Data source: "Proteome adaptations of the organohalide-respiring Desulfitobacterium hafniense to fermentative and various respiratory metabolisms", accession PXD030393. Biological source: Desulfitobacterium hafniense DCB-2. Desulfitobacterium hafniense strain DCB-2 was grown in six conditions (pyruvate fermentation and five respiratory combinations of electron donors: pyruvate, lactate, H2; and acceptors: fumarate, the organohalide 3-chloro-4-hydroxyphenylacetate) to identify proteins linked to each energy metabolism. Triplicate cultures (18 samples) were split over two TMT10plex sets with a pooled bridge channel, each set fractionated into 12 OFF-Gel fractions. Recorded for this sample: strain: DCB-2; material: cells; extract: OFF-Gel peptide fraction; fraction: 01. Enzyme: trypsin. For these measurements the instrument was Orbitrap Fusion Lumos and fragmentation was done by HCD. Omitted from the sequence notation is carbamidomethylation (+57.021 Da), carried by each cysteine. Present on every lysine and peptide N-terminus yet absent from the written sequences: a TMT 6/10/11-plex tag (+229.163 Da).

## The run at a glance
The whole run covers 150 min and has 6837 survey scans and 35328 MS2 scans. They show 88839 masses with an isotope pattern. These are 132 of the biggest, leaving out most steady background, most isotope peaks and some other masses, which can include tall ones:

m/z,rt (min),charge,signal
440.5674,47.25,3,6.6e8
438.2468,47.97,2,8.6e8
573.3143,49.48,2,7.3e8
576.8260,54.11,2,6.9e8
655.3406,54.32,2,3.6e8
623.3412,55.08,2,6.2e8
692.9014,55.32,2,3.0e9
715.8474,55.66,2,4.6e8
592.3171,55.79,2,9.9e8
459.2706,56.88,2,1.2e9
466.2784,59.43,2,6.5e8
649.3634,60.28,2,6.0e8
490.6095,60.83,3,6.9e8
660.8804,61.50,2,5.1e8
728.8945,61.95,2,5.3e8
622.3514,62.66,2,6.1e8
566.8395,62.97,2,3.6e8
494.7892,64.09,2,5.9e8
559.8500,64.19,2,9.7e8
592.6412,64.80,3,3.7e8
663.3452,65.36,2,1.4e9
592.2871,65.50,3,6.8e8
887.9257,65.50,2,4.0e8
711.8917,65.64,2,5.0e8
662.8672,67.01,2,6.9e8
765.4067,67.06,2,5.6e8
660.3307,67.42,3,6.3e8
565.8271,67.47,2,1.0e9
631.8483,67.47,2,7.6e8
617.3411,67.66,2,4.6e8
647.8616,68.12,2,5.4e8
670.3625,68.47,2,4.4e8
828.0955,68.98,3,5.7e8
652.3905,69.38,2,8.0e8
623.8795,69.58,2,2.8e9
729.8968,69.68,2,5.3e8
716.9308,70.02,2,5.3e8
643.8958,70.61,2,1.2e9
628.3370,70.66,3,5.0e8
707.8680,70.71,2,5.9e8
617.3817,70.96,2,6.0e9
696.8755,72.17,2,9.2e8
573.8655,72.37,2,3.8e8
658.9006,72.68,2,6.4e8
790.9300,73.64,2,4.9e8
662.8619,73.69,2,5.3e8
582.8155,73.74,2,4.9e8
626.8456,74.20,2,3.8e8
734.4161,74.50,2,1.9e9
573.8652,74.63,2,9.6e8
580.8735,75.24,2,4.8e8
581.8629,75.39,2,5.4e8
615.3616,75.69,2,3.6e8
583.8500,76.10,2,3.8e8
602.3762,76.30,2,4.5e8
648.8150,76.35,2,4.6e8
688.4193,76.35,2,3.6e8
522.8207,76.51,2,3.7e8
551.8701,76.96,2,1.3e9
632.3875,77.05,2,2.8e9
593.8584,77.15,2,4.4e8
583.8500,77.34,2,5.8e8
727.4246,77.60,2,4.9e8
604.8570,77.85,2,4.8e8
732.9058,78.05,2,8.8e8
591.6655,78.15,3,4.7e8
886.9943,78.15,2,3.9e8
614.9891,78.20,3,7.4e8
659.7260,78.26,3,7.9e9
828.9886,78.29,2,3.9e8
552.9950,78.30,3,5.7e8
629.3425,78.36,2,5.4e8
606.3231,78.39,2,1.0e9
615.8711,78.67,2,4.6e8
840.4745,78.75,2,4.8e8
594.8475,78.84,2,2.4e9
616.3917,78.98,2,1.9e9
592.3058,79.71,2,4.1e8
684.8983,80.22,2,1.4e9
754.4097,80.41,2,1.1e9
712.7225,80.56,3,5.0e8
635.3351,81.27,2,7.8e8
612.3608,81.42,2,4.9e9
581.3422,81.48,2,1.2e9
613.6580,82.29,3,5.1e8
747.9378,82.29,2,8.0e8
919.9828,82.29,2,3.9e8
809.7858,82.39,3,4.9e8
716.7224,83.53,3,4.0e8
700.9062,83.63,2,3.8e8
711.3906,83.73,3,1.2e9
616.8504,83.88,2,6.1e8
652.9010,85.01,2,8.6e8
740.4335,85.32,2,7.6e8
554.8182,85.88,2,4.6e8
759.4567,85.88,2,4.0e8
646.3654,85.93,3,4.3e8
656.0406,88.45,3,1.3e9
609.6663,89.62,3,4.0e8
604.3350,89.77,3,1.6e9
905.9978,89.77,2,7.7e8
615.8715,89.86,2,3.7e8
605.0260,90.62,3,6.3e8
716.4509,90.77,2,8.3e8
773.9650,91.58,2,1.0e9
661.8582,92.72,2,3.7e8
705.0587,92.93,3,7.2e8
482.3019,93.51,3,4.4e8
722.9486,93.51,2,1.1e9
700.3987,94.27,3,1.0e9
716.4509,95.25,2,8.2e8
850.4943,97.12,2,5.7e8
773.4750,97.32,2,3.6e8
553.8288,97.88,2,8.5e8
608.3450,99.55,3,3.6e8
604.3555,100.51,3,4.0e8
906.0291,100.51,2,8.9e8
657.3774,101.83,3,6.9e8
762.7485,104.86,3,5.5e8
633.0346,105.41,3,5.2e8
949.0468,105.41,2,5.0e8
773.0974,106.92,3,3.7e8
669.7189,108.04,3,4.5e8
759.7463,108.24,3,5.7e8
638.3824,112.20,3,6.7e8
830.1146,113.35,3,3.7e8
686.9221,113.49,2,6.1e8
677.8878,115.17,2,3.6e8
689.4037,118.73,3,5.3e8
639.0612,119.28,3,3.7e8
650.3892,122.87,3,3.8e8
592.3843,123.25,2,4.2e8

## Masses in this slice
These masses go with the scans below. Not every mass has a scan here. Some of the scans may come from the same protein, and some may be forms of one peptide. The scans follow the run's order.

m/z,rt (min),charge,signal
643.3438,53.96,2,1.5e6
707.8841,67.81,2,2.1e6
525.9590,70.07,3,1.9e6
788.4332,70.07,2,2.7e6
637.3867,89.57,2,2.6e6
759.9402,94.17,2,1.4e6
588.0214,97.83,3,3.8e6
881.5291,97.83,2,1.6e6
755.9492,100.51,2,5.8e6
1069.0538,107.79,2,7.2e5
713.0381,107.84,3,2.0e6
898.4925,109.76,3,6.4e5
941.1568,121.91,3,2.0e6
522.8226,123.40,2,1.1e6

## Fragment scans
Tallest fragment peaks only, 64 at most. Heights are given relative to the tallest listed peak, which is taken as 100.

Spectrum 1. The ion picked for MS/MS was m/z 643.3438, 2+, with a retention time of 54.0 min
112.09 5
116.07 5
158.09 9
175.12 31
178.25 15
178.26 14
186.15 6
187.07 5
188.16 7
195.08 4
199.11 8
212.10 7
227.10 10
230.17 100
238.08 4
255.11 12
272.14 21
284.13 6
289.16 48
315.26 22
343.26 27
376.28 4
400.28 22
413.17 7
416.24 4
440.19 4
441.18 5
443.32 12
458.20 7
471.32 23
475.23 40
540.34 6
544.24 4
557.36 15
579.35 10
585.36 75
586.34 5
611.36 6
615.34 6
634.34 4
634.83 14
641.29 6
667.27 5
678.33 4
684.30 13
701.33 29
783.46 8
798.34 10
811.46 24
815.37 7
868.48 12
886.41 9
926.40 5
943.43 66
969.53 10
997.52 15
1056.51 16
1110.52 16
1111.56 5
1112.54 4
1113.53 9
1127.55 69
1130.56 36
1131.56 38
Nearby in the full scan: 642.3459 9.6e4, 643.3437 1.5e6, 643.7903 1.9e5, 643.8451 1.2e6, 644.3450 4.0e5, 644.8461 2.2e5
Best match: IGANPEGENR
Estimated confidence: 99%
Ion assignments: intact tag = 230.17 | b(4) = 585.36 | y(9) = 943.43 | y(2) = 289.16 | y(4) = 475.23 | y(1) = 175.12 | y(6) = 701.33 | b(1) = 343.26 | b(6) = 811.46 | b(3) = 471.32 | a(1) = 315.26 | b(2) = 400.28 | y(2)-NH3 = 272.14 | a(4) = 557.36 | b(8) = 997.52 | precursor-NH3^2 = 634.83 | y(6)-NH3 = 684.30 | a(3) = 443.32 | b(7) = 868.48 | y(7)-NH3 = 798.34 | a(8) = 969.53 | internal-PE = 227.10 | y(1)-NH3 = 158.09 | y(8) = 886.41 | a(6) = 783.46 | internal-PE-CO = 199.11 | y(7) = 815.37 | internal-NP = 212.10 | y(4)-NH3 = 458.20 | internal-PEGE = 413.17 | internal-PEG = 284.13 | internal-EG = 187.07 | b(9) = 1111.56 | Imm-R-NH3 = 112.09 | y(9)-NH3 = 926.40 | precursor-H2O^2 = 634.34

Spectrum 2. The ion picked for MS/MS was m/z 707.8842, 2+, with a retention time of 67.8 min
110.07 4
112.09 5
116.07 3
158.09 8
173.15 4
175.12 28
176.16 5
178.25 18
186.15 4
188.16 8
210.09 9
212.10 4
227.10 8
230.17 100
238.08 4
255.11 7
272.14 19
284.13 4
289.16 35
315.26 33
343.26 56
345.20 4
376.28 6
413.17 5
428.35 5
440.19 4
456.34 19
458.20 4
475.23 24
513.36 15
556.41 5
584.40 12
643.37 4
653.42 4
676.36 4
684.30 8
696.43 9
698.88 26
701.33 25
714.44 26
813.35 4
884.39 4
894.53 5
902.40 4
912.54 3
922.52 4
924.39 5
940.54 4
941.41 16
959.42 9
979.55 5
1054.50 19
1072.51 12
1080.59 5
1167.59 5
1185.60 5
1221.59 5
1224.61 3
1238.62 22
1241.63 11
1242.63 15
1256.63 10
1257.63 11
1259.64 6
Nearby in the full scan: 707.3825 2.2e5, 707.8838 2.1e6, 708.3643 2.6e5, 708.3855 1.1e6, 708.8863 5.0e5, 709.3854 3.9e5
Best match: unassigned

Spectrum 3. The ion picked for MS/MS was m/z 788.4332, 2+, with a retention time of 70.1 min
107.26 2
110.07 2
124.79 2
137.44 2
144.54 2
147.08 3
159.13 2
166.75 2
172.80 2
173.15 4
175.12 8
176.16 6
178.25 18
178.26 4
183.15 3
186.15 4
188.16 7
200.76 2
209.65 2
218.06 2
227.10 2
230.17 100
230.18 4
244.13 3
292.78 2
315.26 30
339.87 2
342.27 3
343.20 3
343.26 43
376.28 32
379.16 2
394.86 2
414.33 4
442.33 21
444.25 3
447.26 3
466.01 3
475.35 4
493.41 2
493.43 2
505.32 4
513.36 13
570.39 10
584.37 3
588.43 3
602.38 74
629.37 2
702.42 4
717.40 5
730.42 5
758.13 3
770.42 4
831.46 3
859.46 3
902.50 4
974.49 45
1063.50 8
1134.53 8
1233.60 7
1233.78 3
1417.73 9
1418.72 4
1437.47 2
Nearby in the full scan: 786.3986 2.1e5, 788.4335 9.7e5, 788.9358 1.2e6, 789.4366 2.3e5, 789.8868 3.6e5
Best match: IVAGCEDPEK
Estimated confidence: 99%
Ion assignments: intact tag = 230.17 | y(3) = 602.38 | b(7) = 974.49 | b(1) = 343.26 | y(1) = 376.28 | a(1) = 315.26 | b(2) = 442.33 | b(3) = 513.36 | b(4) = 570.39 | y(7) = 1063.50 | y(8) = 1134.53 | y(9) = 1233.60 | y(4) = 717.40 | b(5) = 730.42 | a(2) = 414.33 | y(2) = 505.32 | a(5) = 702.42 | b(6) = 859.46 | y(3)-H2O = 584.37 | a(6) = 831.46 | internal-GC = 218.06 | internal-PE = 227.10

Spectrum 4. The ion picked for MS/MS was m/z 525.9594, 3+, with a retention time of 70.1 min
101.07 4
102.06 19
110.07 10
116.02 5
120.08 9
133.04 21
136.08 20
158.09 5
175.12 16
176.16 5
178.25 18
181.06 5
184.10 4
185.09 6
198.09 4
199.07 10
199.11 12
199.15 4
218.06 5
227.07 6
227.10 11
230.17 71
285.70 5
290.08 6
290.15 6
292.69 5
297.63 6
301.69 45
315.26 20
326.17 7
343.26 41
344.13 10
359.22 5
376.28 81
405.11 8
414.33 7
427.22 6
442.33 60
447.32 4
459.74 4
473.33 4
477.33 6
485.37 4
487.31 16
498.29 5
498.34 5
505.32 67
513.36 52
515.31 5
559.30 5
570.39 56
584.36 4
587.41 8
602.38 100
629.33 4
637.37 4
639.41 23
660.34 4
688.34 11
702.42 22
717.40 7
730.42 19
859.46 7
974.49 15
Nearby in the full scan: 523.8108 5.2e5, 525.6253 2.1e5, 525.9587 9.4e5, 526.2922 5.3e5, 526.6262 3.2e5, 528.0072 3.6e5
The same neutral mass as scan 3, in a different charge state and at about the same time. The peaks in common include that scan's b(4), b(5), b(6), b(7), y(1), y(2), y(3) and y(4).
Best match: IVAGCEDPEK
Estimated confidence: 99%
Ion assignments: y(3) = 602.38 | y(1) = 376.28 | intact tag = 230.17 | y(2) = 505.32 | b(2) = 442.33 | b(4) = 570.39 | b(3) = 513.36 | y(3)^2 = 301.69 | b(1) = 343.26 | a(5) = 702.42 | Imm-C(cam) = 133.04 | a(1) = 315.26 | Imm-E = 102.06 | b(5) = 730.42 | y(2)-H2O = 487.31 | b(7) = 974.49 | internal-PE-CO = 199.11 | internal-PE = 227.10 | internal-CED = 405.11 | b(6) = 859.46 | a(2) = 414.33 | y(4) = 717.40 | internal-CE = 290.08 | internal-GC = 218.06 | y(3)-H2O^2 = 292.69 | a(3) = 485.37 | y(3)-H2O = 584.36

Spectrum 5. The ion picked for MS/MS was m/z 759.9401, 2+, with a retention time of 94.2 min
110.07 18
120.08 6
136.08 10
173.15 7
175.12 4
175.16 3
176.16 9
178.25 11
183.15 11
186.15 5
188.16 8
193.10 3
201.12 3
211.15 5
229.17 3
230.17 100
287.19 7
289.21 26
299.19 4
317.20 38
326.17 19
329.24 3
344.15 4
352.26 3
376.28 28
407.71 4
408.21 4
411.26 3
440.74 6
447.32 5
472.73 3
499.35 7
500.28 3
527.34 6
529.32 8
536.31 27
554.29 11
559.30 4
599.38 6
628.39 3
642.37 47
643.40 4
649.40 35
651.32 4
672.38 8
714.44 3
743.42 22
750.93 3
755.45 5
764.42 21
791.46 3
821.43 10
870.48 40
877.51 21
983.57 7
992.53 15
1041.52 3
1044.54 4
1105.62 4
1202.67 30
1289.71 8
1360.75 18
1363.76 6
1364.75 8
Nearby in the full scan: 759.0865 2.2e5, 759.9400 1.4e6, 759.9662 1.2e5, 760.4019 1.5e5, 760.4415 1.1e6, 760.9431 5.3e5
Best match: SPLDIN(deam)ICK
Estimated confidence: 99%
Ion assignments: intact tag = 230.17 | b(4) = 642.37 | b(6) = 870.48 | b(1) = 317.20 | y(3) = 649.40 | y(8) = 1202.67 | y(1) = 376.28 | y(2) = 536.31 | a(1) = 289.21 | y(5) = 877.51 | y(4) = 764.42 | internal-PLD = 326.17 | y(6) = 992.53 | internal-PL-CO = 183.15 | internal-PLDIN(deam) = 554.29 | b(7) = 983.57 | a(3) = 499.35 | b(3) = 527.34 | b(5) = 755.45 | internal-PL = 211.15 | y(7) = 1105.62 | internal-DIN(deam) = 344.15 | precursor-H2O^2 = 750.93

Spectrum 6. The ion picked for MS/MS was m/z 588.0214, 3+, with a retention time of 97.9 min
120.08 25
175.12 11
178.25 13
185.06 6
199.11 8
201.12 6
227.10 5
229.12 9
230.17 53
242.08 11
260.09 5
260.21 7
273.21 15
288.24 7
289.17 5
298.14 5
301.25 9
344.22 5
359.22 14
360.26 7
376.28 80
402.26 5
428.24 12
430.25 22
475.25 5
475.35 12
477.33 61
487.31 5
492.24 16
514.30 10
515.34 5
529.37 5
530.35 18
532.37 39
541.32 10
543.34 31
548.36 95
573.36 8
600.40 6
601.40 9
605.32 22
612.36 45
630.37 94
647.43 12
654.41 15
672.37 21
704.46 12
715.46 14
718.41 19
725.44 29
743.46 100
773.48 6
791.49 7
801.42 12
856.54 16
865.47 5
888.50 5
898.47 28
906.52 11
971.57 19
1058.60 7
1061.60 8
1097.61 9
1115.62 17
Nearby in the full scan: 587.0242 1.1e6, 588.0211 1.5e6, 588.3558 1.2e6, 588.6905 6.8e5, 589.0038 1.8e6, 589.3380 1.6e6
Best match: EALSLIDSGVATK
Estimated confidence: 99%
Ion assignments: b(5) = 743.46 | y(3) = 548.36 | b(4) = 630.37 | y(1) = 376.28 | y(2) = 477.33 | intact tag = 230.17 | b(4)-H2O = 612.36 | b(3) = 543.34 | b(5)-H2O = 725.44 | b(2) = 430.25 | b(7) = 971.57 | y(3)-H2O = 530.35 | b(9) = 1115.62 | b(6) = 856.54 | b(1) = 359.22 | a(5) = 715.46 | y(5) = 704.46 | y(4) = 647.43 | y(7) = 906.52 | internal-DSG-H2O = 242.08 | b(9)-H2O = 1097.61 | internal-ID = 229.12 | y(6) = 791.49 | b(8) = 1058.60 | y(6)-H2O = 773.48 | internal-LS = 201.12 | a(3) = 515.34 | a(2) = 402.26 | y(5)-NH3^2 = 344.22 | internal-DSG = 260.09 | y(7)-H2O = 888.50

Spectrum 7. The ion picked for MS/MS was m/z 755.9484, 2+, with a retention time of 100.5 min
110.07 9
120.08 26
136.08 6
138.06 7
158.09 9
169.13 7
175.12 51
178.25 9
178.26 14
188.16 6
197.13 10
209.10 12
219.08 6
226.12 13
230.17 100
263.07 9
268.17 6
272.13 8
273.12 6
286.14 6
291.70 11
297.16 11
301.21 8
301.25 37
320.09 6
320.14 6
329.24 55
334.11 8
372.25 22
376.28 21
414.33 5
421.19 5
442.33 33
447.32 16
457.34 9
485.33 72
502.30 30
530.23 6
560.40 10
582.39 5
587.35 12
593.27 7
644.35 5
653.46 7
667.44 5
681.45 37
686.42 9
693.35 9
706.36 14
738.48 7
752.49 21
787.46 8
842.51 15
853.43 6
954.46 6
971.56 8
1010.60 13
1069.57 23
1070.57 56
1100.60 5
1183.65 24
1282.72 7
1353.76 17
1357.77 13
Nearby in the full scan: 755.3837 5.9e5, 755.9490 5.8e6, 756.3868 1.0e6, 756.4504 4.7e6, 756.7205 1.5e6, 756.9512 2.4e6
Best match: VLPQAVGDVLDR
Estimated confidence: 99%
Ion assignments: intact tag = 230.17 | b(1) = 329.24 | y(1) = 175.12 | a(1) = 301.25 | b(2) = 442.33 | y(4) = 502.30 | y(10) = 1069.57 | internal-PQA = 297.16 | y(1)-NH3 = 158.09 | internal-VGD = 272.13 | b(5) = 738.48 | y(2)-NH3 = 273.12 | a(2) = 414.33 | b(4) = 667.44

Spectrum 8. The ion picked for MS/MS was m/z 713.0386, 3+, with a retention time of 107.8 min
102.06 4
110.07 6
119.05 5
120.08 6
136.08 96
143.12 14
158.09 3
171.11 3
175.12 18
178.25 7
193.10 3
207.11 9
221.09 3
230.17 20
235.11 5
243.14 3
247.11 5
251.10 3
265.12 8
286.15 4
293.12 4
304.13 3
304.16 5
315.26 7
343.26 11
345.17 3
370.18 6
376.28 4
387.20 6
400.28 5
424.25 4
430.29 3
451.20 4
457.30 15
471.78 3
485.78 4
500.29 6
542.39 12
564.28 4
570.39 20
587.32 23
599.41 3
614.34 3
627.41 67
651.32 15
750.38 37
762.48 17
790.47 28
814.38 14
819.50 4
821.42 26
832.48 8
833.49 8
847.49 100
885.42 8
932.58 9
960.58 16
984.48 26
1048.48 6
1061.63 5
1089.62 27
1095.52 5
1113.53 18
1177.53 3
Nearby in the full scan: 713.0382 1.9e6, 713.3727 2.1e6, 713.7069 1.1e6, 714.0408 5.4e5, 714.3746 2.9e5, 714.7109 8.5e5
Best match: IGGLGYGIEYAYSIM(ox)ER
Estimated confidence: 99%
Ion assignments: b(7) = 847.49 | Imm-Y = 136.08 | b(5) = 627.41 | y(6)-CH4SO = 750.38 | b(6) = 790.47 | b(9) = 1089.62 | y(8)-CH4SO = 984.48 | y(7)-CH4SO = 821.42 | y(5)-CH4SO = 587.32 | intact tag = 230.17 | b(4) = 570.39 | y(9)-CH4SO = 1113.53 | y(1) = 175.12 | a(6) = 762.48 | b(8) = 960.58 | b(3) = 457.30 | y(5) = 651.32 | y(6) = 814.38 | internal-GL-CO = 143.12 | a(4) = 542.39 | b(1) = 343.26 | internal-YA-CO = 207.11 | a(8) = 932.58 | y(7) = 885.42 | internal-EY-CO = 265.12 | a(1) = 315.26 | y(8) = 1048.48 | y(3)-CH4SO = 387.20 | y(4)-CH4SO = 500.29 | a(9) = 1061.63 | y(2) = 304.16 | b(2) = 400.28 | internal-YA = 235.11 | a(7) = 819.50 | y(3) = 451.20 | y(4) = 564.28 | y(2)-H2O = 286.15 | internal-EY = 293.12 | Imm-E = 102.06 | internal-GY-CO = 193.10 | y(1)-NH3 = 158.09 | y(9) = 1177.53 | internal-GL = 171.11 | internal-YS = 251.10 | internal-IE = 243.14 | internal-GY = 221.09 | a(5) = 599.41

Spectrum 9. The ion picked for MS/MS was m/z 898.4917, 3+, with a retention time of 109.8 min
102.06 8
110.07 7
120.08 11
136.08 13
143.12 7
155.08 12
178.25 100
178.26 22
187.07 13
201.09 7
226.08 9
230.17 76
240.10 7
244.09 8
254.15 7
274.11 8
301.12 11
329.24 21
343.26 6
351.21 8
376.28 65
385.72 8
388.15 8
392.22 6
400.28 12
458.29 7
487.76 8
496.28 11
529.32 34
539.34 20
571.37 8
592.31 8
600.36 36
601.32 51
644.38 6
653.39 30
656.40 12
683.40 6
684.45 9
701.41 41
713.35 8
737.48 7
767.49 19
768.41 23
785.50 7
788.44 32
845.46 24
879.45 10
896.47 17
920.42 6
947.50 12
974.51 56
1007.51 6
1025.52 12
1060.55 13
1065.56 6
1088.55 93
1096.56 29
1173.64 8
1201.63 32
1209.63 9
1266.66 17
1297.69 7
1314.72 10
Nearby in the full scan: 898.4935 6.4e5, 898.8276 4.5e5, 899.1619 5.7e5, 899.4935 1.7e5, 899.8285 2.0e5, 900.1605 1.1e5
Best match: VAEATSGENLLIGIAEQDNYK
Estimated confidence: 99%
Ion assignments: b(9) = 1088.55 | intact tag = 230.17 | y(1) = 376.28 | b(8) = 974.51 | b(5) = 701.41 | b(4) = 600.36 | b(3) = 529.32 | b(10) = 1201.63 | b(6) = 788.44 | y(3) = 653.39 | y(7) = 1096.56 | b(7) = 845.46 | y(4) = 768.41 | b(1) = 329.24 | y(2) = 539.34 | y(9) = 1266.66 | y(5) = 896.47 | internal-GE = 187.07 | a(9) = 1060.55 | Imm-Y = 136.08 | b(2) = 400.28 | y(6) = 1025.52 | internal-GEN = 301.12 | y(5)-NH3 = 879.45 | b(11) = 1314.72 | internal-EN-H2O = 226.08 | y(8) = 1209.63 | internal-EN = 244.09 | a(10) = 1173.64 | internal-SGE = 274.11 | internal-SGEN = 388.15 | Imm-E = 102.06 | b(11)-NH3 = 1297.69 | internal-AE = 201.09 | y(6)-H2O = 1007.51 | b(5)-H2O = 683.40

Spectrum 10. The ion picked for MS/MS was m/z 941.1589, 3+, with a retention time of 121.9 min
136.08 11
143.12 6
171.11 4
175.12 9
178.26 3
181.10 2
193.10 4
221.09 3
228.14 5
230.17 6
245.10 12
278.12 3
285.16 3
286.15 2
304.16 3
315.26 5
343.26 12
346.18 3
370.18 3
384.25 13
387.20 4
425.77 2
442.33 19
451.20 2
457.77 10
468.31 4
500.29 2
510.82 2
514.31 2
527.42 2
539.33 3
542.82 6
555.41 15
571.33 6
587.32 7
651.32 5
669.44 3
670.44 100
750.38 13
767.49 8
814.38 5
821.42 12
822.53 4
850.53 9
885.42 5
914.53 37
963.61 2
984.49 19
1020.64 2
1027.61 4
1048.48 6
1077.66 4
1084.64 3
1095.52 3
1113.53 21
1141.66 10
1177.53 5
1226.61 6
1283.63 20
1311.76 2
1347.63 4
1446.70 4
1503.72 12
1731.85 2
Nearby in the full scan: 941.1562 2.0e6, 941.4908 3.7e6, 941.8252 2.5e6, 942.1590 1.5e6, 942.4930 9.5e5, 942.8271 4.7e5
Compared with scan 8, this peptide measures about 684.36 Da heavier. Shared peaks include scan 8's y(1), y(2), y(3), y(5), y(6), y(7), y(8) and y(9). Shifted by that mass: that scan's b(2) to 1084.64 (b(8) here), b(3) to 1141.66 (b(9) here), b(5) to 1311.76 (b(11) here).
Best match: IVIDPM(ox)IGGLGYGIEYAYSIM(ox)ER
Estimated confidence: 99%
Ion assignments: b(4) = 670.44 | b(6) = 914.53 | y(9)-CH4SO = 1113.53 | y(11)-CH4SO = 1283.63 | y(8)-CH4SO = 984.49 | b(2) = 442.33 | b(3) = 555.41 | y(6)-CH4SO = 750.38 | y(13)-CH4SO = 1503.72 | b(1) = 343.26 | internal-PM(ox) = 245.10 | y(7)-CH4SO = 821.42 | Imm-Y = 136.08 | b(9) = 1141.66 | b(6)-CH4SO = 850.53 | y(1) = 175.12 | b(5) = 767.49 | y(5)-CH4SO = 587.32 | intact tag = 230.17 | y(8) = 1048.48 | y(10)-CH4SO = 1226.61 | internal-IG-CO = 143.12 | y(5) = 651.32 | y(6) = 814.38 | internal-IGG = 228.14 | y(9) = 1177.53 | y(7) = 885.42 | a(1) = 315.26 | b(9)-CH4SO = 1077.66 | b(7) = 1027.61 | y(12)-CH4SO = 1446.70 | internal-IG = 171.11 | internal-GY-CO = 193.10 | y(3)-CH4SO = 387.20 | y(11) = 1347.63 | y(2) = 304.16 | b(8) = 1084.64 | internal-GYG = 278.12 | internal-GY = 221.09 | internal-GGLG = 285.16 | y(3) = 451.20 | b(8)-CH4SO = 1020.64 | b(7)-CH4SO = 963.61 | y(4)-CH4SO = 500.29 | y(2)-H2O = 286.15 | a(3) = 527.42 | b(11) = 1311.76

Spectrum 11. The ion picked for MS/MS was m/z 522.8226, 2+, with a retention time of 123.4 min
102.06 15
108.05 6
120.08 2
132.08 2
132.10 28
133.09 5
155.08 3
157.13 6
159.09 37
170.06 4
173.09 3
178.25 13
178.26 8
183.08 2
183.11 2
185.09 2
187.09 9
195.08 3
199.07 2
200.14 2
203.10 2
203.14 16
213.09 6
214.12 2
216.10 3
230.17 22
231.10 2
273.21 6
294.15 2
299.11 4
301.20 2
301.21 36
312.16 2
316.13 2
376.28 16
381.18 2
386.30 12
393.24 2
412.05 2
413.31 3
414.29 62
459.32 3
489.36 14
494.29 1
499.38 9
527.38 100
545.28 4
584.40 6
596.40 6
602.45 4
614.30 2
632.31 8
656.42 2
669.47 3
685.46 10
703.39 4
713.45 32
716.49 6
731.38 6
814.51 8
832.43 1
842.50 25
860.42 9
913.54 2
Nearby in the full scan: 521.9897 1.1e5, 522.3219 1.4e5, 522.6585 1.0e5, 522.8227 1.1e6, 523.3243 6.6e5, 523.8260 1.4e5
Best match: AILWEAL
Estimated confidence: 95%
Ion assignments: b(3) = 527.38 | b(2) = 414.29 | Imm-W = 159.09 | b(1) = 301.21 | b(4) = 713.45 | y(1) = 132.10 | b(5) = 842.50 | intact tag = 230.17 | y(2) = 203.14 | Imm-E = 102.06 | a(2) = 386.30 | a(3) = 499.38 | a(5) = 814.51 | a(1) = 273.21 | internal-WE = 316.13 | b(6) = 913.54

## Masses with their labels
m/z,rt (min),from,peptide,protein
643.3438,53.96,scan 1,IGANPEGENR,"CO dehydrogenase/acetyl-CoA synthase delta subunit, TIM barrel (B8FX98)"
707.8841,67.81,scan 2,unknown,-
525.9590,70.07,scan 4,IVAGCEDPEK,"CO dehydrogenase/acetyl-CoA synthase delta subunit, TIM barrel (B8FX98)"
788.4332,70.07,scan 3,IVAGCEDPEK,"CO dehydrogenase/acetyl-CoA synthase delta subunit, TIM barrel (B8FX98)"
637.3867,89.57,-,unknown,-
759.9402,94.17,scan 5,SPLDIN(deam)ICK,"CO dehydrogenase/acetyl-CoA synthase delta subunit, TIM barrel (B8FX98)"
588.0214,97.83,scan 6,EALSLIDSGVATK,L-gulonate 3-dehydrogenase (B8FSZ3)
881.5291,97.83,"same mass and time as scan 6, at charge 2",EALSLIDSGVATK,L-gulonate 3-dehydrogenase (B8FSZ3)
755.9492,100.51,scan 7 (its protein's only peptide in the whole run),VLPQAVGDVLDR,FAD dependent oxidoreductase (B8FX11) (rests on one peptide)
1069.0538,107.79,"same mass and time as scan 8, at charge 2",IGGLGYGIEYAYSIM(ox)ER,"CO dehydrogenase/acetyl-CoA synthase delta subunit, TIM barrel (B8FX98)"
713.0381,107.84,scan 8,IGGLGYGIEYAYSIM(ox)ER,"CO dehydrogenase/acetyl-CoA synthase delta subunit, TIM barrel (B8FX98)"
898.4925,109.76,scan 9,VAEATSGENLLIGIAEQDNYK,"CO dehydrogenase/acetyl-CoA synthase delta subunit, TIM barrel (B8FX98)"
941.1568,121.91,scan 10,IVIDPM(ox)IGGLGYGIEYAYSIM(ox)ER,"CO dehydrogenase/acetyl-CoA synthase delta subunit, TIM barrel (B8FX98)"
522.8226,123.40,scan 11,AILWEAL,"CO dehydrogenase/acetyl-CoA synthase delta subunit, TIM barrel (B8FX98)"

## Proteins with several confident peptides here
- Scans 1, 3, 4, 5, 8, 9, 10 and 11: 7 peptides of CO dehydrogenase/acetyl-CoA synthase delta subunit, TIM barrel (Dhaf_2793, B8FX98). These scans cover residues 103-112, 133-142, 150-170, 187-195, 211-233 and 280-286 of its 322 residues.